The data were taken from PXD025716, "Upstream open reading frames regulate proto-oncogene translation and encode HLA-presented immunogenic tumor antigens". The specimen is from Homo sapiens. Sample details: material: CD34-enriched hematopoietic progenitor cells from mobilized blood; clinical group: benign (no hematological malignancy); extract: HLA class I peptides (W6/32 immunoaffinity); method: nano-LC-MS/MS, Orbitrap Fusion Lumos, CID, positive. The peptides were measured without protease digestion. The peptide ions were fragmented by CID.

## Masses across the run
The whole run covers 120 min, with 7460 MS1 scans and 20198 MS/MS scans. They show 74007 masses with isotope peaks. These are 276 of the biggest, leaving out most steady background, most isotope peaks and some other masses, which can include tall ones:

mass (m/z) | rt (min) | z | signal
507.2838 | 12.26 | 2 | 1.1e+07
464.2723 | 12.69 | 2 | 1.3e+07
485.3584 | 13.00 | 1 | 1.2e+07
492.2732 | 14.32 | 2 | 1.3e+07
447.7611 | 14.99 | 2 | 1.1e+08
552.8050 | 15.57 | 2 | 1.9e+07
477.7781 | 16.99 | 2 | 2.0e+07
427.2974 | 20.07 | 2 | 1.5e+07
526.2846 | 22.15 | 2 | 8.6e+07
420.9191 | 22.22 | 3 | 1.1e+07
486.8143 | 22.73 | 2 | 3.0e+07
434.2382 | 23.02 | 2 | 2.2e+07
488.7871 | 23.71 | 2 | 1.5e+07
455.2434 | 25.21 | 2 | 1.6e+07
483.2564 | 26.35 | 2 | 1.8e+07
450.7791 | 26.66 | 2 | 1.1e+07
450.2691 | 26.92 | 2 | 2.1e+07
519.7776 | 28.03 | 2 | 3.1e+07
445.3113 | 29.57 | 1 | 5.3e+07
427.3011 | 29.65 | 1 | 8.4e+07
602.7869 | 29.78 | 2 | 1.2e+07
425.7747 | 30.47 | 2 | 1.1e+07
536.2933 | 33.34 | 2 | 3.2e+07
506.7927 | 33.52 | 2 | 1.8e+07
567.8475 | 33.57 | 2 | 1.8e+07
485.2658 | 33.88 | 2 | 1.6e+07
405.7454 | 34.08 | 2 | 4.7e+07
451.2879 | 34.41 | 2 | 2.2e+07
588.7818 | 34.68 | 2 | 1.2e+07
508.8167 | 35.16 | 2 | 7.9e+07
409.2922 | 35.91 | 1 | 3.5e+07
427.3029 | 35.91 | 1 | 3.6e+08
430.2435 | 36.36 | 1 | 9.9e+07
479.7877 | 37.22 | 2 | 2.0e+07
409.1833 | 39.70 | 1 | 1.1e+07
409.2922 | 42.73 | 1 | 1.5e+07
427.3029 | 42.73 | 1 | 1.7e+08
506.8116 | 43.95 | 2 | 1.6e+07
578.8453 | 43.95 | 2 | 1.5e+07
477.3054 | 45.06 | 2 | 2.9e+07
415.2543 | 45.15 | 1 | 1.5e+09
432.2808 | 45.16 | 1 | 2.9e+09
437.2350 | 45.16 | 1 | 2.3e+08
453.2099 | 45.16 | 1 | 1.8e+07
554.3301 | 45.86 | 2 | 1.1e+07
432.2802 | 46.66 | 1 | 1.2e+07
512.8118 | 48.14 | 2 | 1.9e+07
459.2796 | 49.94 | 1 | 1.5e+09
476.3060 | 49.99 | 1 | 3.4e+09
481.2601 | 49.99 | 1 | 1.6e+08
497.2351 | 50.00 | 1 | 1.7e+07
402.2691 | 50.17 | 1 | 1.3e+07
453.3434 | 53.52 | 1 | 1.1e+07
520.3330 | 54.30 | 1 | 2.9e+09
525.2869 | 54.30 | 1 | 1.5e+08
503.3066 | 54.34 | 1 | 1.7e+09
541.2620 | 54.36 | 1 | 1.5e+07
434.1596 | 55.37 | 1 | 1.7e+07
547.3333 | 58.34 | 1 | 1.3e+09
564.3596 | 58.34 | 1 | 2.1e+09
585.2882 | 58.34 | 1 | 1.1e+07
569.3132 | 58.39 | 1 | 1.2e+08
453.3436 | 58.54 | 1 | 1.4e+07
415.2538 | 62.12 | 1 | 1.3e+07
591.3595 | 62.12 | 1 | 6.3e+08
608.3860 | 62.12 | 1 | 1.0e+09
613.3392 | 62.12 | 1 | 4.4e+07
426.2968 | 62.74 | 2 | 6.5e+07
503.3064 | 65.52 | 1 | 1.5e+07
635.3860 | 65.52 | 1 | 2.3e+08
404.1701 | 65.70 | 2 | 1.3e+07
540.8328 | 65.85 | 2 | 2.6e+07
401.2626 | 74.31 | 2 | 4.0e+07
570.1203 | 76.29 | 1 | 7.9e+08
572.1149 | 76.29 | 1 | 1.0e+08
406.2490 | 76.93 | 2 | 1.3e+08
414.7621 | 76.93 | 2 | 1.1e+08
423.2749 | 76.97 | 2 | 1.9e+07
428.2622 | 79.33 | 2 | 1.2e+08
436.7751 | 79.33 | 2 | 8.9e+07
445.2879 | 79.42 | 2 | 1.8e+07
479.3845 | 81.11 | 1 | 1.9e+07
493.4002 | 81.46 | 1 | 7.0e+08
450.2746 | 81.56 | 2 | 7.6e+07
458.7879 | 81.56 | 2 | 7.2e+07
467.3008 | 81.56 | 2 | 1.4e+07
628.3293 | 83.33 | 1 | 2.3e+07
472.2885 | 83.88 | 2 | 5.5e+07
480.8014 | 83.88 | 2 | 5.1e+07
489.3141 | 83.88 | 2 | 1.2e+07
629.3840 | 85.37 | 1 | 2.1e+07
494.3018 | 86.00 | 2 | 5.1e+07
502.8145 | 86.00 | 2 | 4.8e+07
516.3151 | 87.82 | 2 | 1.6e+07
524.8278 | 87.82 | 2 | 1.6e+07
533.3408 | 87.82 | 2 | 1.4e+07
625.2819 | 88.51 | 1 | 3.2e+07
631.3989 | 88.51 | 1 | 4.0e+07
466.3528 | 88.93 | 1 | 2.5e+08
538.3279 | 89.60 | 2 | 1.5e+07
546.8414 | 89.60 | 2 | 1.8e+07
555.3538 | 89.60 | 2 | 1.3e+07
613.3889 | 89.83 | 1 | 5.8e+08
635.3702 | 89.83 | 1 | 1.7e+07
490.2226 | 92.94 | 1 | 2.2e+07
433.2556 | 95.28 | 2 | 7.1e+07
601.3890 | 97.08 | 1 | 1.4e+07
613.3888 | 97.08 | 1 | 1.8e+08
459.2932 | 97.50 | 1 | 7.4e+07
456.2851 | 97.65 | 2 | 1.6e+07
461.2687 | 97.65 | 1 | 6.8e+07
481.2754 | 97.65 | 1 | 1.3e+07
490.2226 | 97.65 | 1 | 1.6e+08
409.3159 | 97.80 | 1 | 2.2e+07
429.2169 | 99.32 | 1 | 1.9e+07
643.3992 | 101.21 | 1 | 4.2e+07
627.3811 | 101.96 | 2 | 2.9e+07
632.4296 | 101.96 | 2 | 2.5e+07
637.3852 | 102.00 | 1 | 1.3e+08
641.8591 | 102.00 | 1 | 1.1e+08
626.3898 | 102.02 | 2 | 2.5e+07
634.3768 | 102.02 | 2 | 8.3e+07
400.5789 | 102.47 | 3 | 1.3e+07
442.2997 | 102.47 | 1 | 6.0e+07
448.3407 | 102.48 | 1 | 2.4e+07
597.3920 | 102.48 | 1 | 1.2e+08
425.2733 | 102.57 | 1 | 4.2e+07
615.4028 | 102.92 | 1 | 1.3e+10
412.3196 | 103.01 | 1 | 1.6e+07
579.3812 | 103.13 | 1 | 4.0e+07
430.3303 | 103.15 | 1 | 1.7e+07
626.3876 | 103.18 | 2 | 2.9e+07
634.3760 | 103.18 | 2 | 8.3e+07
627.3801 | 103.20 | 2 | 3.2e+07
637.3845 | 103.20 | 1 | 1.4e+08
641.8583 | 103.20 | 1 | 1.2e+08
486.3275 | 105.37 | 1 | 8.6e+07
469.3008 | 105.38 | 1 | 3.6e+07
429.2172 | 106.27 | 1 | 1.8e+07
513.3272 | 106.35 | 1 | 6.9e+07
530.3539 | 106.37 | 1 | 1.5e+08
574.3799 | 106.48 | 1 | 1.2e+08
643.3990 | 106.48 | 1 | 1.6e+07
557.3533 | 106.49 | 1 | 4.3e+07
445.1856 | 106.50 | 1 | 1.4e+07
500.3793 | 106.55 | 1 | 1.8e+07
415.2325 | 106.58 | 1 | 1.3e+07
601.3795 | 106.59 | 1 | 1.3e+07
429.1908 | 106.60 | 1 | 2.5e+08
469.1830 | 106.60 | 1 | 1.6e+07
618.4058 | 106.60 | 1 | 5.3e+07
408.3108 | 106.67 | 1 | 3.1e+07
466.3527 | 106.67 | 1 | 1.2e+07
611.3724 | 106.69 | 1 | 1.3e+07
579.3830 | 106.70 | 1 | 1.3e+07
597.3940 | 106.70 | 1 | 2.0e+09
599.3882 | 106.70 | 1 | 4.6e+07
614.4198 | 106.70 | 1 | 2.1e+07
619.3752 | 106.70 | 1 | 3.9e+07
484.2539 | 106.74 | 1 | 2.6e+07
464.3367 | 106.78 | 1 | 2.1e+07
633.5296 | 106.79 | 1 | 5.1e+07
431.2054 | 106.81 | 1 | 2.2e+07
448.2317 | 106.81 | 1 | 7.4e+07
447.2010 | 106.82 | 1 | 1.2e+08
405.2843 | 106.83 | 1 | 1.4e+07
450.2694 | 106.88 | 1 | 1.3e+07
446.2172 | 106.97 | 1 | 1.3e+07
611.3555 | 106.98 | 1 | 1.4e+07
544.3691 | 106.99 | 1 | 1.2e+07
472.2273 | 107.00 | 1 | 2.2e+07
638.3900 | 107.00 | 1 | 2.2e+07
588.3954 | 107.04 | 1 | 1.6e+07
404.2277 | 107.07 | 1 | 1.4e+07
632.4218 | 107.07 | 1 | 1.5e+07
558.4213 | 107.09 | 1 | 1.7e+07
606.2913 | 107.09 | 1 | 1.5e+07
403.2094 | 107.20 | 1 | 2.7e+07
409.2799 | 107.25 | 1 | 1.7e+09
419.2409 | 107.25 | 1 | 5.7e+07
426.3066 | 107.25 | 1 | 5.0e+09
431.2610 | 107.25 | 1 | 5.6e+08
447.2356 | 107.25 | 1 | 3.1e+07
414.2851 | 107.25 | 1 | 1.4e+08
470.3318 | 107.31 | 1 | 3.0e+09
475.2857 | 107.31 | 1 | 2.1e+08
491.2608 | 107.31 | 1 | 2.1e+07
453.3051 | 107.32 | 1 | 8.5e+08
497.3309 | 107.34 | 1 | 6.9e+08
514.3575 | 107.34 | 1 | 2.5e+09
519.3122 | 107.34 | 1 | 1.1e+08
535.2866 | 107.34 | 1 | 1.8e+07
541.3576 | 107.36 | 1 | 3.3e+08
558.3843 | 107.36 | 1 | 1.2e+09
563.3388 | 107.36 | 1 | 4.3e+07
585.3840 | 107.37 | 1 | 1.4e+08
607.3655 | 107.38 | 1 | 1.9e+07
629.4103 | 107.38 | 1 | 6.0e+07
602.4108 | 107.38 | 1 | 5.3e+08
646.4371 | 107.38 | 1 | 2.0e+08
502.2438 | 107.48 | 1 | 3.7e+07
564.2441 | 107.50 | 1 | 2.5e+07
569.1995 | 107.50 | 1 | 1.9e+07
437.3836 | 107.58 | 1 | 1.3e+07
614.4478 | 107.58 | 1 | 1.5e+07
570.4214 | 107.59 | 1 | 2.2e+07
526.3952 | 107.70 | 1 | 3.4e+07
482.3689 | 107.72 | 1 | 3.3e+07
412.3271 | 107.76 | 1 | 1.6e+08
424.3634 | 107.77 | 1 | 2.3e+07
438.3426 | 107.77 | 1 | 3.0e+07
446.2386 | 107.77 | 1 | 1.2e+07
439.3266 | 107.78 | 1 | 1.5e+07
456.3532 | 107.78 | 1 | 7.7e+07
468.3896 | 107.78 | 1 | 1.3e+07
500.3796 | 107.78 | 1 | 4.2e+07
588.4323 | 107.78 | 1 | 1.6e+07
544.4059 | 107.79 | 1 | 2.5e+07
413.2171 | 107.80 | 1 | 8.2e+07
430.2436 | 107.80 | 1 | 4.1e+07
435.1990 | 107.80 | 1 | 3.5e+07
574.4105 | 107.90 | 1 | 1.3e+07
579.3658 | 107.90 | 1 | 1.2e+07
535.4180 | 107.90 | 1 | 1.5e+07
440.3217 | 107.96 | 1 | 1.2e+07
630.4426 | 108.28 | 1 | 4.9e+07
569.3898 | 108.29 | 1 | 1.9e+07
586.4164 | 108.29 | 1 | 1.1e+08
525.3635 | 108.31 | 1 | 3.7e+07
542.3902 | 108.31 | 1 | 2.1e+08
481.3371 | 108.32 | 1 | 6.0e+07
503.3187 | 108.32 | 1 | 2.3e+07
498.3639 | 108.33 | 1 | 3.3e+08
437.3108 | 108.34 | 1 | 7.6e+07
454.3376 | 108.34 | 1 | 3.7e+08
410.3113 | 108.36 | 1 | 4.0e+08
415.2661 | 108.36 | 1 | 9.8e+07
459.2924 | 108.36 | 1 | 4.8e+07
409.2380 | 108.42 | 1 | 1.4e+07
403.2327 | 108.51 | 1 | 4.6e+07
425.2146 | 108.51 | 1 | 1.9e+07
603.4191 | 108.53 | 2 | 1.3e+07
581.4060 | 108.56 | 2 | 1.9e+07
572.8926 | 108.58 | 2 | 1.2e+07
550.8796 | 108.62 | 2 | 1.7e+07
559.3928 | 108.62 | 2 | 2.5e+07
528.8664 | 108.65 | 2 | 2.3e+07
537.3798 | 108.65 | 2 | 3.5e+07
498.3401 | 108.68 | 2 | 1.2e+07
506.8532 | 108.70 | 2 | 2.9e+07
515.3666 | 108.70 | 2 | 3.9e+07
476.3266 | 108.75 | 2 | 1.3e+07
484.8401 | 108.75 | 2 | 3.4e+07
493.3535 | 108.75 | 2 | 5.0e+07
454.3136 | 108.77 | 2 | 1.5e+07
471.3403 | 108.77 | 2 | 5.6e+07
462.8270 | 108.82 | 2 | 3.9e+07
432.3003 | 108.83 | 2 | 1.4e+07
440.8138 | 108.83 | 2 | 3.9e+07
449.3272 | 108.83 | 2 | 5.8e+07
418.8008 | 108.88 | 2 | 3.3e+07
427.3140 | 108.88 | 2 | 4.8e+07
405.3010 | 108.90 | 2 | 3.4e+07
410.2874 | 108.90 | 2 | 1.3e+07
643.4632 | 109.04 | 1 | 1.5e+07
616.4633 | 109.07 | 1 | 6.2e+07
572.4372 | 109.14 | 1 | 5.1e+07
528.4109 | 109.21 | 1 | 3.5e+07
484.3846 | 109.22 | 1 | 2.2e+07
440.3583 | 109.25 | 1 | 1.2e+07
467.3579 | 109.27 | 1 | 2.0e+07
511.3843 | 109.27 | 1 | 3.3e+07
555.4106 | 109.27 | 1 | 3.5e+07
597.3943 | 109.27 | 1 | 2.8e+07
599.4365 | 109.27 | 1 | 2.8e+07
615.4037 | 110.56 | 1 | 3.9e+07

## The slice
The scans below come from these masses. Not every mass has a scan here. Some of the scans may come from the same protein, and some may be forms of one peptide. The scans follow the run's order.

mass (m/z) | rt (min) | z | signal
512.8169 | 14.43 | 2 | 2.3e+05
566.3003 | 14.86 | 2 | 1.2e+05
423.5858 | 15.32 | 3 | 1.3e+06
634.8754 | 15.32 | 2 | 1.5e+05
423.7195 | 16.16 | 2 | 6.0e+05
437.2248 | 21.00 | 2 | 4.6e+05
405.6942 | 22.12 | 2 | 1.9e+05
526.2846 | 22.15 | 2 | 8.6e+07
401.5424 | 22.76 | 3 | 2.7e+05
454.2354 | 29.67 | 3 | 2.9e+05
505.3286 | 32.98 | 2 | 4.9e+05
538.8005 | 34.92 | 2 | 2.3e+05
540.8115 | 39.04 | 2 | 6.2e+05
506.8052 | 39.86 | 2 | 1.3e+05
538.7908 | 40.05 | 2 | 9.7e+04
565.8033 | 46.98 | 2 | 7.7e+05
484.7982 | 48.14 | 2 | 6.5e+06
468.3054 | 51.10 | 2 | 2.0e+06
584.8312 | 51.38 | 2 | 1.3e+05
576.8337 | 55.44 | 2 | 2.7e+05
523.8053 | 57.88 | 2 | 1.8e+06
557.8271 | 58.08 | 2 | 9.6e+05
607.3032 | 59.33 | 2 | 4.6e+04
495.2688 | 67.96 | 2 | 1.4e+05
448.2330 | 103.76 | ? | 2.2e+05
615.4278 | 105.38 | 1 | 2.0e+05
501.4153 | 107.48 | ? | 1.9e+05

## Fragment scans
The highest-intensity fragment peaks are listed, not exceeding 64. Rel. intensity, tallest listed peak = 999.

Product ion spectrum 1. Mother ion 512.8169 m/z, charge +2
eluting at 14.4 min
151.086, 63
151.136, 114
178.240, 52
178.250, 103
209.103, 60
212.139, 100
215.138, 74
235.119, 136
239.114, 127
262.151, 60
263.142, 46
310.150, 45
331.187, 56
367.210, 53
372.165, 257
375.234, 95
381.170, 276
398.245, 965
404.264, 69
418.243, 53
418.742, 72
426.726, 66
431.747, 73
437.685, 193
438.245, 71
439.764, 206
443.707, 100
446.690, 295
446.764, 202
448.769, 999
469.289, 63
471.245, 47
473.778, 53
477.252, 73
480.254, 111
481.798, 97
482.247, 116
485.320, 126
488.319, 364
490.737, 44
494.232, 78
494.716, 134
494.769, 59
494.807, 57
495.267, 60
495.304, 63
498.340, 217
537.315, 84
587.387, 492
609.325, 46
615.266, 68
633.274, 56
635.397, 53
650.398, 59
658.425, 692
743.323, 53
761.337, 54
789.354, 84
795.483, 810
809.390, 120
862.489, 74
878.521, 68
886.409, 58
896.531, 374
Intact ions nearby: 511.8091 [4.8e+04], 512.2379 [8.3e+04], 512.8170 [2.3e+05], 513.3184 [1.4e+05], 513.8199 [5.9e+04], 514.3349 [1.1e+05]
Possible sequences:
  KTHAVILSR (99%)
Peak assignments:
209.103 internal HA
212.139 b2-H2O
239.114 internal TH
262.151 y2
310.150 internal THA
367.210 b3
375.234 y3
398.245 y7++
438.245 b4
439.764 y8-H2O++
448.769 y8++
488.319 y4
537.315 b5
587.387 y5
650.398 b6
658.425 y6
795.483 y7
878.521 y8-H2O
896.531 y8

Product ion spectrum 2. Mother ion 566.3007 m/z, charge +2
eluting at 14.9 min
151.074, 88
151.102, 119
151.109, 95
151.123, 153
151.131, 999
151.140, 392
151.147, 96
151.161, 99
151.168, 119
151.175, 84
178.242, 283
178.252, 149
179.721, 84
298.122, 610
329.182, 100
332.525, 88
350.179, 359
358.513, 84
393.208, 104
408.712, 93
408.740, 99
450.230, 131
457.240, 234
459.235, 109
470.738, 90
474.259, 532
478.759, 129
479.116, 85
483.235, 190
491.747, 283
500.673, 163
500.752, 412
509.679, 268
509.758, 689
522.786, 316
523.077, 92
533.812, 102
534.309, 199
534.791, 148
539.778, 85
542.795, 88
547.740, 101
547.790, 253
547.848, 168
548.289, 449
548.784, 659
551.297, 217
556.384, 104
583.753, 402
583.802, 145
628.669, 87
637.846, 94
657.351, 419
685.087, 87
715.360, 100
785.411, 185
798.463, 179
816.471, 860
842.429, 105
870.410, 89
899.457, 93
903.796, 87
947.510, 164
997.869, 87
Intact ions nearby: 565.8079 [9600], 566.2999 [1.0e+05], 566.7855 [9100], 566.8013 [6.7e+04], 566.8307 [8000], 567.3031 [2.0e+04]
Possible sequences:
  SPMGRKQGGTL (99%)
Peak assignments:
298.122 b3-H2O
329.182 b6++
393.208 b7++
408.740 y8++
450.230 b9++
457.240 y5-H2O
474.259 y9++
491.747 b10-H2O++
500.752 b10++
522.786 y10++
657.351 b6
785.411 b7
798.463 y8-H2O
816.471 y8
842.429 b8
899.457 b9
947.510 y9

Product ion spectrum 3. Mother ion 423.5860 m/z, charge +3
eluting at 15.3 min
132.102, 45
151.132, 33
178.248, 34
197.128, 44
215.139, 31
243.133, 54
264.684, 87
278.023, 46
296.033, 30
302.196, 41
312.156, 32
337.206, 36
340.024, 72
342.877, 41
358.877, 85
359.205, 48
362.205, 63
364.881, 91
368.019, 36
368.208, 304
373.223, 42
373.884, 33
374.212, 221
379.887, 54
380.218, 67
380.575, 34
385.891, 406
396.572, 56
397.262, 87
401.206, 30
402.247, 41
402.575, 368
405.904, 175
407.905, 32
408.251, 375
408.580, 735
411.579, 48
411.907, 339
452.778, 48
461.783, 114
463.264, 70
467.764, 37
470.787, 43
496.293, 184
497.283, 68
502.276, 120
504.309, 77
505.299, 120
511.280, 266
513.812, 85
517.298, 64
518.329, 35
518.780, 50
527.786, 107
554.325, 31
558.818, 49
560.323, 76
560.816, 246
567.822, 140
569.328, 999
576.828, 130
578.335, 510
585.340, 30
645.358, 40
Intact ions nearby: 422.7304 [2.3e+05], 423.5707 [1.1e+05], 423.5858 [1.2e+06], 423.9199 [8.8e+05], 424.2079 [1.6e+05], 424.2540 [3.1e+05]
Possible sequences:
  VPRGVRKESQL (99%)
Peak assignments:
132.102 y1
197.128 b2
243.133 y2-NH3
397.262 b7++
452.778 b8-H2O++
461.783 b8++
496.293 b9-H2O++
505.299 b9++
560.323 b10-H2O++
560.816 b10-NH3++
569.328 b10++
576.828 y10-NH3++
585.340 y10++

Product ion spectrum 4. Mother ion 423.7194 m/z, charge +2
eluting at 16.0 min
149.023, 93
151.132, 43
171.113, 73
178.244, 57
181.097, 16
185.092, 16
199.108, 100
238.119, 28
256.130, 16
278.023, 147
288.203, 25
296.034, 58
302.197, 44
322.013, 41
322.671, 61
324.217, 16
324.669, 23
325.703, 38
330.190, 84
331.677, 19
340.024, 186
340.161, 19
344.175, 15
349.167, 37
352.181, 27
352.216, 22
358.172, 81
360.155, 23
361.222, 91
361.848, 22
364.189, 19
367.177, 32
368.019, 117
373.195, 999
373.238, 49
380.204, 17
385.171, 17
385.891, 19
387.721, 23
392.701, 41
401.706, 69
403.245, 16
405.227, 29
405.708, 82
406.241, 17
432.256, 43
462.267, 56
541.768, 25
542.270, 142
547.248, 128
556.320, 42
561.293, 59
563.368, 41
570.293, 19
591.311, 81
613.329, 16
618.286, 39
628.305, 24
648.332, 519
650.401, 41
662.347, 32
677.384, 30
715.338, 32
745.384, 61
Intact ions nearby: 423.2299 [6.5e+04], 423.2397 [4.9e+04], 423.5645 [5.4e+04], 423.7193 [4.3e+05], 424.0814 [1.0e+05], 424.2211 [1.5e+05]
Possible sequences:
  TPGERSSL (99%)
Peak assignments:
171.113 a2
181.097 b2-H2O
199.108 b2
238.119 b3-H2O
256.130 b3
324.669 y6++
349.167 b7-H2O++
358.172 b7++
364.189 y7-H2O++
373.195 y7++
385.171 b4
462.267 y4
591.311 y5
628.305 b6
648.332 y6
715.338 b7
745.384 y7

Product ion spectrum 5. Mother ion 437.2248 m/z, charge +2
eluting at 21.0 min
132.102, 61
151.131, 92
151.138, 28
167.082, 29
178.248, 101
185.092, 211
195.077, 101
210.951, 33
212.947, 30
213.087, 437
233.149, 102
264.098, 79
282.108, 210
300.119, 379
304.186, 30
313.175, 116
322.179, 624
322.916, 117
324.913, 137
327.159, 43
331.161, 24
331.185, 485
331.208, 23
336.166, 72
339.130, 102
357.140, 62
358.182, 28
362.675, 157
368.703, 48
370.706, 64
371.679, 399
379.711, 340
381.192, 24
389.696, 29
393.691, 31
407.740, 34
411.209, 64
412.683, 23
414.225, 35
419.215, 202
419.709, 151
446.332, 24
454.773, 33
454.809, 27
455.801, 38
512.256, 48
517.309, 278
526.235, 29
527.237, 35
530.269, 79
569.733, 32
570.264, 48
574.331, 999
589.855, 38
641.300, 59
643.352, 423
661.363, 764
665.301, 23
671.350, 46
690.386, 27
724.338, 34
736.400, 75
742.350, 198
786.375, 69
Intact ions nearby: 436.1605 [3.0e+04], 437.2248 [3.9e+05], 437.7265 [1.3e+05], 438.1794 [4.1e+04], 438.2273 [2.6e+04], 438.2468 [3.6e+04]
Possible sequences:
  DPSGGRATL (99%)
Peak assignments:
132.102 y1
185.092 a2
195.077 b2-H2O
213.087 b2
233.149 y2
282.108 b3-H2O
300.119 b3
304.186 y3
322.179 y7-H2O++
331.185 y7++
339.130 b4-H2O
357.140 b4
358.182 internal SGGR
362.675 b8-H2O++
370.706 y8-H2O++
371.679 b8++
379.711 y8++
517.309 y5
570.264 b6
574.331 y6
641.300 b7
643.352 y7-H2O
661.363 y7
724.338 b8-H2O
742.350 b8

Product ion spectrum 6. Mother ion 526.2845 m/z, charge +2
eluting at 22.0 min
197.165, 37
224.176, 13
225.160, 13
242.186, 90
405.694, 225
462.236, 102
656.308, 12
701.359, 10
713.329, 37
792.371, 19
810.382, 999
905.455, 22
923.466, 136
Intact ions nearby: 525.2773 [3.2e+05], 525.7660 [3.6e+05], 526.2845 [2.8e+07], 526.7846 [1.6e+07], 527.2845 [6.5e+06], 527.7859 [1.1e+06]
Possible sequences:
  KLPGGSYMAK (98%)
Peak assignments:
224.176 b2-H2O
225.160 b2-NH3
242.186 b2
405.694 y8++
462.236 y9++
656.308 y6
713.329 y7
792.371 y8-H2O
810.382 y8
905.455 b9
923.466 y9

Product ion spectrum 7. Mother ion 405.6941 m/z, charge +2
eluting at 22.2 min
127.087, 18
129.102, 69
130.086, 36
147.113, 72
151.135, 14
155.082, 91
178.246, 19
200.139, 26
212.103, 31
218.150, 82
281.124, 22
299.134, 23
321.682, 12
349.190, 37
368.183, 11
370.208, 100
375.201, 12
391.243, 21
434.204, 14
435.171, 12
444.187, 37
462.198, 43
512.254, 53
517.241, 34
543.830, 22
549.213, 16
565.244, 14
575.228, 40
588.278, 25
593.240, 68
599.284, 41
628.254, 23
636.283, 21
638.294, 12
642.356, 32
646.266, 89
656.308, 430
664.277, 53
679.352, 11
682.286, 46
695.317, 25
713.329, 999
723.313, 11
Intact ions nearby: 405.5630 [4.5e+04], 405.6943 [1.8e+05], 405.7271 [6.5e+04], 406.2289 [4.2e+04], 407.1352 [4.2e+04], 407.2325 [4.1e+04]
Against scan 6, the neutral mass is about 241.18 Da lighter. Recurring here: that scan's y6 and y7. Moved by the same mass: scan 6's b9 to 664.277 (b7 here).
Possible sequences:
  PGGSYMAK (99%)
Peak assignments:
127.087 a2
129.102 y1-H2O
130.086 y1-NH3
147.113 y1
155.082 b2
200.139 y2-H2O
212.103 b3
218.150 y2
281.124 b4-H2O
299.134 b4
349.190 y3
434.204 a5
444.187 b5-H2O
462.198 b5
512.254 y4
565.244 a6
575.228 b6-H2O
593.240 b6
599.284 y5
636.283 a7
638.294 y6-H2O
646.266 b7-H2O
656.308 y6
664.277 b7
695.317 y7-H2O
713.329 y7

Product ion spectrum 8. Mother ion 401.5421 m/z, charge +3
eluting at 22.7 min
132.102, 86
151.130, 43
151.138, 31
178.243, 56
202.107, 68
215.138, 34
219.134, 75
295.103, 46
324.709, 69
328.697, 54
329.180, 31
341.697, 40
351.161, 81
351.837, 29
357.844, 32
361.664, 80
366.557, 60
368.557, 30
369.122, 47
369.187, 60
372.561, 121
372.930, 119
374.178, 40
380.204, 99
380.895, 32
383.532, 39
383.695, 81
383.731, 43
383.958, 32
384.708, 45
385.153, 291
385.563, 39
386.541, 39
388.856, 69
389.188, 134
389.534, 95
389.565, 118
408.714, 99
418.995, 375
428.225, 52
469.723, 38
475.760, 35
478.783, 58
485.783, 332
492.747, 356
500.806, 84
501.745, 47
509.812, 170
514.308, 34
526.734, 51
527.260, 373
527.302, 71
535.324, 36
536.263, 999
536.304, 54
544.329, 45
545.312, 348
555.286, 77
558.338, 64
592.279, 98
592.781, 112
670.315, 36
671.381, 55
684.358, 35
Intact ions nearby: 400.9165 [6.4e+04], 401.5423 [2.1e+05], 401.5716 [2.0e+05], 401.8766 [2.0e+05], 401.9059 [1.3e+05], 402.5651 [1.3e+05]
Possible sequences:
  RPDGRSVSESL (98%)
Peak assignments:
132.102 y1
219.134 y2
369.187 b3
380.204 y7-H2O++
384.708 b7++
408.714 y8-H2O++
428.225 b8++
492.747 b9++
527.260 b10-H2O++
536.263 b10++

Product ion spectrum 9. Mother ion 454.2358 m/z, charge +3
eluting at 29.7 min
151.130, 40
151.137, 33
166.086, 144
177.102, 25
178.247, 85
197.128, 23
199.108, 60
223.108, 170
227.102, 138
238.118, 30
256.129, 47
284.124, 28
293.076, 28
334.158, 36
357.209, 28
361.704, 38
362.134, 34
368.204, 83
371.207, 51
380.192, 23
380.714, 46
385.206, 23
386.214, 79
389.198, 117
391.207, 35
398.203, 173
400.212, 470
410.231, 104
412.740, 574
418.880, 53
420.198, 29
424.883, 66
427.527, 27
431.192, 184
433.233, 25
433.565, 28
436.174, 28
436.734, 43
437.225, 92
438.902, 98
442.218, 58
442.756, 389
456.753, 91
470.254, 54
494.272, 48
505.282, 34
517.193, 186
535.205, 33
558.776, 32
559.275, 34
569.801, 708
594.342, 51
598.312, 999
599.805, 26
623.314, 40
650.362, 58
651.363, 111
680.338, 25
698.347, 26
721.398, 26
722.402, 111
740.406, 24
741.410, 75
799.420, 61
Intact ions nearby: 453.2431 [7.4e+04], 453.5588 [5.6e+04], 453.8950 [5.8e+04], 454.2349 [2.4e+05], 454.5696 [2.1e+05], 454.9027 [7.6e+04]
Possible sequences:
  RPRSSSQIPEGF (90%)
Peak assignments:
166.086 y1
199.108 internal PE-CO
223.108 y2
227.102 internal PE
284.124 internal PEG
391.207 b7-H2O++
400.212 b7++
431.192 y4-H2O
456.753 b8++
505.282 b9++
569.801 b10++
598.312 b11++
799.420 b7
Likely co-fragmented peptide: SPAGVRTAF/2 at m/z 453.24, with b3 256.129, y4 494.272, y6 650.362, y7 721.398, b8 740.406

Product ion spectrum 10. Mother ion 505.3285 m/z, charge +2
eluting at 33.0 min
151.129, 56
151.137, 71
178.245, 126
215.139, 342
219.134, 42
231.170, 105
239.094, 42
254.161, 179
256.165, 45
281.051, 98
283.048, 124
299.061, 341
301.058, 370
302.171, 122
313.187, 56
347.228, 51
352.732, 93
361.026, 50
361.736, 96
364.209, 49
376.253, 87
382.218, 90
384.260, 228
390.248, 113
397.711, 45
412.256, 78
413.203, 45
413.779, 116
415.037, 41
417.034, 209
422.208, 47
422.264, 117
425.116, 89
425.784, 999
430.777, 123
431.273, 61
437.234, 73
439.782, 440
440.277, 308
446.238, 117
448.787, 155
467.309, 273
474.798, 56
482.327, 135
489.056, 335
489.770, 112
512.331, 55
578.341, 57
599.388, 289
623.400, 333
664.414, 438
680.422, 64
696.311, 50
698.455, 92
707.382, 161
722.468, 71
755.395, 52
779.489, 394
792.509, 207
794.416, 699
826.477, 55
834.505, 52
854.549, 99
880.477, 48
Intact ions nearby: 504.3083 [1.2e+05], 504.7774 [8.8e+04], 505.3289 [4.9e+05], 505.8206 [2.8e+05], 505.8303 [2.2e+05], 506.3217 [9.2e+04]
Possible sequences:
  RPQLKGVVL (99%)
Peak assignments:
231.170 y2
254.161 b2
364.209 b3-H2O
382.218 b3
390.248 b7++
430.777 b8-H2O++
431.273 b8-NH3++
439.782 b8++
623.400 b5
680.422 b6
779.489 b7

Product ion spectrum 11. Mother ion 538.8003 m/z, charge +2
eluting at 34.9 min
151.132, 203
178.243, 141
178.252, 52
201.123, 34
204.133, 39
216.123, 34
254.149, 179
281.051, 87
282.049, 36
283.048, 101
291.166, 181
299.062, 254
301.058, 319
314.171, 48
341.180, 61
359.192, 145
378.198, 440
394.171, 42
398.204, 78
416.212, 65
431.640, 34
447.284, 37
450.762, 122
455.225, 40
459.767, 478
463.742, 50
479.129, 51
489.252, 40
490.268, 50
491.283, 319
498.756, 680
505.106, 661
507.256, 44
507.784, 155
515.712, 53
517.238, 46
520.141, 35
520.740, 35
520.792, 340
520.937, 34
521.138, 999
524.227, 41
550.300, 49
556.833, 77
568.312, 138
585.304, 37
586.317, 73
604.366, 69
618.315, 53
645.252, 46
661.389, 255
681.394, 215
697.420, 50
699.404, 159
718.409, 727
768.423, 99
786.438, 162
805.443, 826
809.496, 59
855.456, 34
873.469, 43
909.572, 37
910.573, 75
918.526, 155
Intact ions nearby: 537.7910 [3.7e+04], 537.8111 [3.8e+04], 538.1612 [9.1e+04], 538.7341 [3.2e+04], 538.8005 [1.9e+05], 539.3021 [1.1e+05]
Possible sequences:
  GTLSGGILSSGK (99%)
Peak assignments:
201.123 internal LS
204.133 y2
254.149 b3-H2O
291.166 y3
341.180 b4-H2O
359.192 b4
378.198 y4
398.204 b5-H2O
416.212 b5
450.762 y10-H2O++
455.225 b6-H2O
459.767 y10++
491.283 y5
568.312 b7-H2O
586.317 b7
604.366 y6
661.389 y7
681.394 b8-H2O
699.404 b8
718.409 y8
768.423 b9-H2O
786.438 b9
805.443 y9
855.456 b10-H2O
873.469 b10
918.526 y10

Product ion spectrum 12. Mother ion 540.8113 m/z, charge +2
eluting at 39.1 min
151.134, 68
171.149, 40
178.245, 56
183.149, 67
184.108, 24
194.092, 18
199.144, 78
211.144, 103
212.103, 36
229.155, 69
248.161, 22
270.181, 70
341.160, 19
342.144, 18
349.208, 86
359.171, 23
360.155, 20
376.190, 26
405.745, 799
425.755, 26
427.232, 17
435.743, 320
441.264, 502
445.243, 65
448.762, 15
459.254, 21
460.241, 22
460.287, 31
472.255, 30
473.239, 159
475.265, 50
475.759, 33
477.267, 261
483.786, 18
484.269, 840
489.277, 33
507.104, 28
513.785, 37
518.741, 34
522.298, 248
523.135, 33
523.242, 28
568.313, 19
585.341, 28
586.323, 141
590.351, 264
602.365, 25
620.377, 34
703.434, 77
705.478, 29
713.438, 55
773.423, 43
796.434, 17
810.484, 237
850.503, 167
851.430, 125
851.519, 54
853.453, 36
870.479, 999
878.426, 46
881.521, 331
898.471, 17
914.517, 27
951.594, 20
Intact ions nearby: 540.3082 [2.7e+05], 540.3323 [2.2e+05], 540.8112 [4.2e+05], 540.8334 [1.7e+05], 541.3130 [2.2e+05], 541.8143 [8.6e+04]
Possible sequences:
  LPPGNLRNSL (99%)
Peak assignments:
183.149 a2
211.144 b2
427.232 y8-NH3++
435.743 y8++
472.255 y4-NH3
475.265 b9++
475.759 y9-NH3++
484.269 y9++
489.277 y4
585.341 y5-NH3
602.365 y5
773.423 y7
853.453 y8-NH3
870.479 y8

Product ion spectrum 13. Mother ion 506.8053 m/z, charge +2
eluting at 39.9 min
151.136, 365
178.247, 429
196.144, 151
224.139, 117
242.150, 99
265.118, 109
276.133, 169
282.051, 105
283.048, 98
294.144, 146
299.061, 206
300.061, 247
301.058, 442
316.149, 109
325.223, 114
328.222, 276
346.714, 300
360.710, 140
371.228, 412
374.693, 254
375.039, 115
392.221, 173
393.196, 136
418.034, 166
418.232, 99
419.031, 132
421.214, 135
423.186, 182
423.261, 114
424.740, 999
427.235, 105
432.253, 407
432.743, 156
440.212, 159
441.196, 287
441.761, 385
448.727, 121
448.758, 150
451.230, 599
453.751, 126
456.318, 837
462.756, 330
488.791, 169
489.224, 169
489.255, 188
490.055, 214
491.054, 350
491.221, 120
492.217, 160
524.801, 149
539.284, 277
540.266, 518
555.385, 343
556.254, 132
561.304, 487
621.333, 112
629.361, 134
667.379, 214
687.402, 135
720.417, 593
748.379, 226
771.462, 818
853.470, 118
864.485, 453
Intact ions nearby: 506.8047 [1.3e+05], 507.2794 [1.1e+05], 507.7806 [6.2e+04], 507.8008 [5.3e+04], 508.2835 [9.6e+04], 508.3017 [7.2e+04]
Possible sequences:
  QISEVKPVL (99%)
Peak assignments:
224.139 b2-H2O
242.150 b2
316.149 internal SEV
325.223 internal VKP
328.222 y3
432.253 b8-H2O++
432.743 b8-NH3++
440.212 b4-H2O
441.196 b4-NH3
456.318 y4
539.284 b5-H2O
540.266 b5-NH3
555.385 y5
667.379 b6-H2O
771.462 y7
864.485 b8-NH3

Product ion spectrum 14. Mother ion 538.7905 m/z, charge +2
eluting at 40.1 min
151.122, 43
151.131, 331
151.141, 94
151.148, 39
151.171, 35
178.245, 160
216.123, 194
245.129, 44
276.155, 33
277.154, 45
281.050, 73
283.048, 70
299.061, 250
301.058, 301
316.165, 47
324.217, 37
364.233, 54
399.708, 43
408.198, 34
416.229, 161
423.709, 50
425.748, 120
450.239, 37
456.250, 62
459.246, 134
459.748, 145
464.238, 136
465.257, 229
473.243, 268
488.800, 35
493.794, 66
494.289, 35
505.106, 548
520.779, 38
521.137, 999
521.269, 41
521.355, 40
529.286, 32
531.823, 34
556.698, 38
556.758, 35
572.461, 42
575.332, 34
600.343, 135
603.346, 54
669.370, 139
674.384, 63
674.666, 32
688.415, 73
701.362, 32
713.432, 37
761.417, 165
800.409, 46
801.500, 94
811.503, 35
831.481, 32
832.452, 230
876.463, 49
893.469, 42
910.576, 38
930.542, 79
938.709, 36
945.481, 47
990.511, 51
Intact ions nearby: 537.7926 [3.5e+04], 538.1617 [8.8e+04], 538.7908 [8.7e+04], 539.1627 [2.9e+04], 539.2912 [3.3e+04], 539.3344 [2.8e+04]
Possible sequences:
  FPASADRTVI (99%)
Peak assignments:
245.129 b2
316.165 b3
423.709 b8++
456.250 y9-H2O++
464.238 b9-H2O++
465.257 y9++
473.243 b9++
603.346 y5
674.384 y6
761.417 y7
832.452 y8
945.481 b9

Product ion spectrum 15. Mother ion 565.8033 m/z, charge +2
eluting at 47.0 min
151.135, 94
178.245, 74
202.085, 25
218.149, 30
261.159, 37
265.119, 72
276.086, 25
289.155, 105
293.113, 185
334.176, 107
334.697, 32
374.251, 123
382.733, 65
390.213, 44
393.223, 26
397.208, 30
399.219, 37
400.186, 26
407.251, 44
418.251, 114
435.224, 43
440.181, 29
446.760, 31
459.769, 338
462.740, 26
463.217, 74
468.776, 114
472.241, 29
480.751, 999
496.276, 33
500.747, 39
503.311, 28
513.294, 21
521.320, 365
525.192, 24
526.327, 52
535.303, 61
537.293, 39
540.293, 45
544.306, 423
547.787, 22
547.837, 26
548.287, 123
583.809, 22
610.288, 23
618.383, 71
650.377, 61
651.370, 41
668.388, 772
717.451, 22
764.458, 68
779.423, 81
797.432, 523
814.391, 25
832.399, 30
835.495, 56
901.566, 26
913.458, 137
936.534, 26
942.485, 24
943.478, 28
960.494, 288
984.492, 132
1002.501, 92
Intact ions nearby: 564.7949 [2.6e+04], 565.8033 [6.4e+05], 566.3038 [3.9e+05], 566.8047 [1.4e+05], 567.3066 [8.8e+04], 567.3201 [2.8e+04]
Possible sequences:
  GLYEFFRAK (99%)
Peak assignments:
218.149 y2
265.119 internal YE-CO
293.113 internal YE
334.176 b3
334.697 y5++
374.251 y3
390.213 y6-H2O++
399.219 y6++
435.224 a4
440.181 internal YEF
463.217 b4
472.241 y7-NH3++
480.751 y7++
503.311 y4-H2O
521.320 y4
537.293 y8++
610.288 b5
668.388 y5
779.423 y6-H2O
797.432 y6
913.458 b7
942.485 y7-H2O
960.494 y7
984.492 b8

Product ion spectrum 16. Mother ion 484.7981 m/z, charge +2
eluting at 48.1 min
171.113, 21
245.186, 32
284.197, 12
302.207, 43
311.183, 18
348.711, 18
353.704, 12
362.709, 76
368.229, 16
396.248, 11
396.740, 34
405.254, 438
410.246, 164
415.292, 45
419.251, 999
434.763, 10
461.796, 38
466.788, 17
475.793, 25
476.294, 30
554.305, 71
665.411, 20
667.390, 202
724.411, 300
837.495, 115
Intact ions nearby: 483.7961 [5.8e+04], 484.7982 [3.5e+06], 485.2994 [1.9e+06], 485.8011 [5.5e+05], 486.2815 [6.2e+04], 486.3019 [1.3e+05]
Possible sequences:
  GPRTAALGLL (99%)
Peak assignments:
171.113 internal LG
245.186 y2
284.197 y3-H2O
302.207 y3
311.183 b3
353.704 b8-H2O++
362.709 b8++
410.246 b9-H2O++
415.292 y4
419.251 b9++
475.793 prec-H2O++
476.294 prec-H2O++ 13C
554.305 b6
667.390 b7
724.411 b8
837.495 b9

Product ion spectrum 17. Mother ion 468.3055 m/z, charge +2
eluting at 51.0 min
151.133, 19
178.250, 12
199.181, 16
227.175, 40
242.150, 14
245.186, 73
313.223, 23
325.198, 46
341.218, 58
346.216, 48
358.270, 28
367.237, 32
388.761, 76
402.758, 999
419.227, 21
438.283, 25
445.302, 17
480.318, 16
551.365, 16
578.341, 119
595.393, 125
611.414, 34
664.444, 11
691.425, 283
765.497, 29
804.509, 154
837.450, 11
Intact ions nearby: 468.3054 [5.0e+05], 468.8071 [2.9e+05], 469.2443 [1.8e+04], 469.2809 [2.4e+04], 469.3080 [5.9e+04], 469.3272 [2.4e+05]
Possible sequences:
  VAAAKHLIL (90%)
  APRPGVLLL (5%)
More than one sequence is compatible with the scan.
Peak assignments, taking the likeliest candidate:
227.175 y2-H2O
242.150 b3
245.186 y2
346.216 b7++
358.270 y3
402.758 b8++
578.341 b6
691.425 b7
765.497 y7
804.509 b8

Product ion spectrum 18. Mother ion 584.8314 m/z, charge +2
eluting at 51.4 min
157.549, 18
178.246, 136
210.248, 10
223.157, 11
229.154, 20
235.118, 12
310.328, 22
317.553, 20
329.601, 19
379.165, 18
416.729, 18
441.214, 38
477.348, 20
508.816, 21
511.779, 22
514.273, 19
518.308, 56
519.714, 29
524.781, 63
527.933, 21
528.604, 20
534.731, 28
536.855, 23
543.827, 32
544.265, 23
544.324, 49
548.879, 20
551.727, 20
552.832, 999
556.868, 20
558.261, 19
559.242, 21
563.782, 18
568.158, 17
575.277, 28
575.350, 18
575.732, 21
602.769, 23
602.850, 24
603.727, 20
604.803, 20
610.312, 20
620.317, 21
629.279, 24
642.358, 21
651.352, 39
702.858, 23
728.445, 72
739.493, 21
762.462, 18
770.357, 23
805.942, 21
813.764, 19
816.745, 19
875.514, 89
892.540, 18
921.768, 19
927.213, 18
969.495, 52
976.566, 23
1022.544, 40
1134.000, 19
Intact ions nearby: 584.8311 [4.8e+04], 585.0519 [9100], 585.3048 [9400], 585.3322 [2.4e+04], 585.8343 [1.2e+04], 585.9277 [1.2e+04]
Possible sequences:
  RTIFPLFM[+15.9949]K (90%)
Peak assignments:
441.214 y3
511.779 b8++
518.308 b4
552.832 prec-CH4SO++
651.352 y5
728.445 b6
875.514 b7
1022.544 b8

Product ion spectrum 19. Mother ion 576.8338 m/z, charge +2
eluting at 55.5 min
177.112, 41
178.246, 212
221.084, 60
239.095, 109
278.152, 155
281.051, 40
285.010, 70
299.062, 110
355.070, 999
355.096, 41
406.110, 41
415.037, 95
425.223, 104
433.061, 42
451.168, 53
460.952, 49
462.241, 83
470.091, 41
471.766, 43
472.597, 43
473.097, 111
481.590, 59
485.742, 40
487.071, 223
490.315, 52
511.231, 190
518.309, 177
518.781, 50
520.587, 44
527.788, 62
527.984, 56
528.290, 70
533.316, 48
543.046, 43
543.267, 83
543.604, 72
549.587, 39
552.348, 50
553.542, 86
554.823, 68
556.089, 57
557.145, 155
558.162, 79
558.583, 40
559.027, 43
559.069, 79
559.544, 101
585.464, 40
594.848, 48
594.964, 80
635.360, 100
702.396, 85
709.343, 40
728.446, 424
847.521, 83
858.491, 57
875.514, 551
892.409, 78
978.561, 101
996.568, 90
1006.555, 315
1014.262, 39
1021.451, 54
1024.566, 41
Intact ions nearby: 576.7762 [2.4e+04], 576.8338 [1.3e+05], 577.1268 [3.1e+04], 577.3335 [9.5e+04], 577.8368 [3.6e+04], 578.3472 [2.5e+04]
Compared with scan 18, the neutral mass is about 16.00 Da lighter. Shared peaks include that scan's b4, b6 and b7. Shifted by that mass: scan 18's b8 to 1006.555, y3 to 425.223, y5 to 635.360.
Possible sequences:
  RTIFPLFMK (99%)
Peak assignments:
278.152 y2
425.223 y3
490.315 a4
518.309 b4
635.360 y5
728.446 b6
847.521 a7
858.491 b7-NH3
875.514 b7
978.561 a8
996.568 y8
1006.555 b8

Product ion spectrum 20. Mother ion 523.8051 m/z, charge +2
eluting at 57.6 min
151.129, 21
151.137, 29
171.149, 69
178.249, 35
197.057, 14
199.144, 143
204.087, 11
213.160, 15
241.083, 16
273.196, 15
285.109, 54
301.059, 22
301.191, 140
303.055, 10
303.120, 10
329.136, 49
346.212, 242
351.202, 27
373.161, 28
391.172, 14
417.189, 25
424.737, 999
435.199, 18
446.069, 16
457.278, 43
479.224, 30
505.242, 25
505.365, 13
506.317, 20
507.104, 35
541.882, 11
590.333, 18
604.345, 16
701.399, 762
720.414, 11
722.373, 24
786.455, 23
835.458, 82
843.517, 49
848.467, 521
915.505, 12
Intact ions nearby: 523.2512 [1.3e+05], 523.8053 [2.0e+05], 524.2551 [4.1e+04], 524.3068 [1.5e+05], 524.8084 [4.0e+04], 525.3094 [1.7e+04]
Possible sequences:
  VVFPFPVNK (99%)
Peak assignments:
171.149 a2
199.144 b2
346.212 b3
351.202 y6++
424.737 y7++
457.278 y4
590.333 b5
604.345 y5
701.399 y6
786.455 b7
848.467 y7

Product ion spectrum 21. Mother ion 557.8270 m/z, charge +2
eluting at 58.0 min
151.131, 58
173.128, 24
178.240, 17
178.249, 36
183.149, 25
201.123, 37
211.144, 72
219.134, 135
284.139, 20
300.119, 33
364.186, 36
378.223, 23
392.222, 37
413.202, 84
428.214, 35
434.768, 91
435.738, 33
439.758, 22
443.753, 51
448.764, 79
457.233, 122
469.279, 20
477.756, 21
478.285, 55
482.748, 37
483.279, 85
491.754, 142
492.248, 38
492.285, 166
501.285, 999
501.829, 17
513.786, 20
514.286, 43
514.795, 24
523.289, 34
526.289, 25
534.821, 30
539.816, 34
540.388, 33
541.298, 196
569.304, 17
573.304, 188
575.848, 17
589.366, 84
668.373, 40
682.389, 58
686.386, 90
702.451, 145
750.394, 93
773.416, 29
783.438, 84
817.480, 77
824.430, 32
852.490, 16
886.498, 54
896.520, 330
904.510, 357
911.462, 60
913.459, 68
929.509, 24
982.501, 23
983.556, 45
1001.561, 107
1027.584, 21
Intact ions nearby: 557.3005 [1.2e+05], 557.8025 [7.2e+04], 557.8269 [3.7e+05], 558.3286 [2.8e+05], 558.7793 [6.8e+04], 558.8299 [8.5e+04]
Possible sequences:
  LPSDLRTISL (99%)
Peak assignments:
183.149 a2
201.123 y2-H2O
211.144 b2
219.134 y2
300.119 internal PSD
392.222 b7++
413.202 b4
439.758 b8-H2O++
443.753 y8-H2O++
448.764 b8++
483.279 b9-H2O++
492.285 b9++
501.285 y9++
526.289 b5
569.304 internal PSDLR
589.366 y5
682.389 b6
702.451 y6
783.438 b7
817.480 y7
886.498 y8-H2O
896.520 b8
904.510 y8
983.556 b9
1001.561 y9

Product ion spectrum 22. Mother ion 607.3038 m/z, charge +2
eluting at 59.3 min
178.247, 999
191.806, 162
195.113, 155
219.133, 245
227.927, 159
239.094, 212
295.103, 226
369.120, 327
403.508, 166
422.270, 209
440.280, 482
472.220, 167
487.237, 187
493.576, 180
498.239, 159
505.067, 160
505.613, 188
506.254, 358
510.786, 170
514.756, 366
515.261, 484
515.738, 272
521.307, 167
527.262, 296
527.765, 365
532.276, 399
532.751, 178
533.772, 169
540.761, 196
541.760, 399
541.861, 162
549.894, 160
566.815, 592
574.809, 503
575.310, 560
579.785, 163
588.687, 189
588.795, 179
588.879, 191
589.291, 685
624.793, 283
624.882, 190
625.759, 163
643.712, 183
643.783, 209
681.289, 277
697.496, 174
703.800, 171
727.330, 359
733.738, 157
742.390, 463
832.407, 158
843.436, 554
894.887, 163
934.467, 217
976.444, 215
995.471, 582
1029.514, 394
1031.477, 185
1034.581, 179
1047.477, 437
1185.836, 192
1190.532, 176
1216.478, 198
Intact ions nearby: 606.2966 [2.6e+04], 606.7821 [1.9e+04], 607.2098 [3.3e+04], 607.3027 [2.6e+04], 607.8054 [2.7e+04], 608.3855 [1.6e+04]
Possible sequences:
  SPWTGRFYSL (99%)
Peak assignments:
219.133 y2
472.220 b4
498.239 b8++
506.254 y8-H2O++
515.261 y8++
532.751 b9-H2O++
541.760 b9++
742.390 y6
832.407 b7
843.436 y7
995.471 b8
1029.514 y8

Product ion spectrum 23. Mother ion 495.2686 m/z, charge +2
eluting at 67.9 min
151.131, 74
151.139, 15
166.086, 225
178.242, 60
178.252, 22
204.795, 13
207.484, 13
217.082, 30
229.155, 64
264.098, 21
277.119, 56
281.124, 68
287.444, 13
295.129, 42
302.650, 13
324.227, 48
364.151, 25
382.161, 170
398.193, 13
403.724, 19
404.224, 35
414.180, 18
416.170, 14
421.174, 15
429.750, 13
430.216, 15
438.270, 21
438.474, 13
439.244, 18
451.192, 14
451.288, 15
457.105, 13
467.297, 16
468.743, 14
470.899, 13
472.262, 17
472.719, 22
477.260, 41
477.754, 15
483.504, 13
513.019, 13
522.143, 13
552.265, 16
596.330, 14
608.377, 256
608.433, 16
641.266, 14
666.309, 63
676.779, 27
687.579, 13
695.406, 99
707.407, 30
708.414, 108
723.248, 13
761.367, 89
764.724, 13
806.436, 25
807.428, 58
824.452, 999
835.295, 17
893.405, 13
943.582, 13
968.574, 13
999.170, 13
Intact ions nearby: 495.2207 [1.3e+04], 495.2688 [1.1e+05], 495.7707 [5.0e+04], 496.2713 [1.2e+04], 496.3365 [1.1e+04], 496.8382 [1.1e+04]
Possible sequences:
  IPINGLSEF (99%)
Peak assignments:
166.086 y1
217.082 internal SE
277.119 y2-H2O
295.129 y2
324.227 b3
364.151 y3-H2O
382.161 y3
438.270 b4
552.265 y5
608.377 b6
666.309 y6
695.406 b7
806.436 b8-H2O
807.428 b8-NH3
824.452 b8

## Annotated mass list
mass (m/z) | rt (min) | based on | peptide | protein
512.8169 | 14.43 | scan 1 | KTHAVILSR | SCRN2
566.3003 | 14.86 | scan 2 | SPMGRKQGGTL | IKBKB
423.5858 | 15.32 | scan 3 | VPRGVRKESQL | TAGAP
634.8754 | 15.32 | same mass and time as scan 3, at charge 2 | VPRGVRKESQL | TAGAP
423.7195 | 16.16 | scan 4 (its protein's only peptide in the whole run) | TPGERSSL | HCST (rests on one peptide)
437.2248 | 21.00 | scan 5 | DPSGGRATL | WASH2P (or a close relative)
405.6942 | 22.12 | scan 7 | PGGSYMAK | HLA-DRB5
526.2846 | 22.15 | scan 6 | KLPGGSYMAK | HLA-DRB5
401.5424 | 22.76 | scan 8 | RPDGRSVSESL | NIPBL
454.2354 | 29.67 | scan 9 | RPRSSSQIPEGF | WDR7
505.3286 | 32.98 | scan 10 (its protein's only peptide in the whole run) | RPQLKGVVL | MRPS12 (rests on one peptide)
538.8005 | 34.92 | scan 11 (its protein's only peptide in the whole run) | GTLSGGILSSGK | RNF19B (rests on one peptide)
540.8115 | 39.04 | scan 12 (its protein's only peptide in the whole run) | LPPGNLRNSL | PROM1 (rests on one peptide)
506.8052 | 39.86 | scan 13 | QISEVKPVL | WASHC2C (or a close relative)
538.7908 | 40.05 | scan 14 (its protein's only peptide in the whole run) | FPASADRTVI | P4HB (rests on one peptide)
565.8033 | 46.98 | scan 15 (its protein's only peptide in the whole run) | GLYEFFRAK | CHERP (rests on one peptide)
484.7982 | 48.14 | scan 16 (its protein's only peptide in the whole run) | GPRTAALGLL | RCN2 (rests on one peptide)
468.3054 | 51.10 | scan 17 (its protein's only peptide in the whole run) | VAAAKHLIL | TDRKH (rests on one peptide)
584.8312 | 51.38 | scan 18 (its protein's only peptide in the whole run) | RTIFPLFM[+15.9949]K | CTNNBL1 (rests on one peptide)
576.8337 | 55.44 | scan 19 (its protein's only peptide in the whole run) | RTIFPLFMK | CTNNBL1 (rests on one peptide)
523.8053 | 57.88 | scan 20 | VVFPFPVNK | MYCN
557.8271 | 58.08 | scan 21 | LPSDLRTISL | SETD5
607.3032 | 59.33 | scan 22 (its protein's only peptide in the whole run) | SPWTGRFYSL | STT3A (rests on one peptide)
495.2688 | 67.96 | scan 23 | IPINGLSEF | ITIH2
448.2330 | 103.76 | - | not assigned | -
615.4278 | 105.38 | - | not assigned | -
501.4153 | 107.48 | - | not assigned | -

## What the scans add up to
- Scans 6 and 7: 2 peptides of HLA class II histocompatibility antigen, DR beta 5 chain (HLA-DRB5, Q30154). These scans cover residues 5-14 of its 266 residues.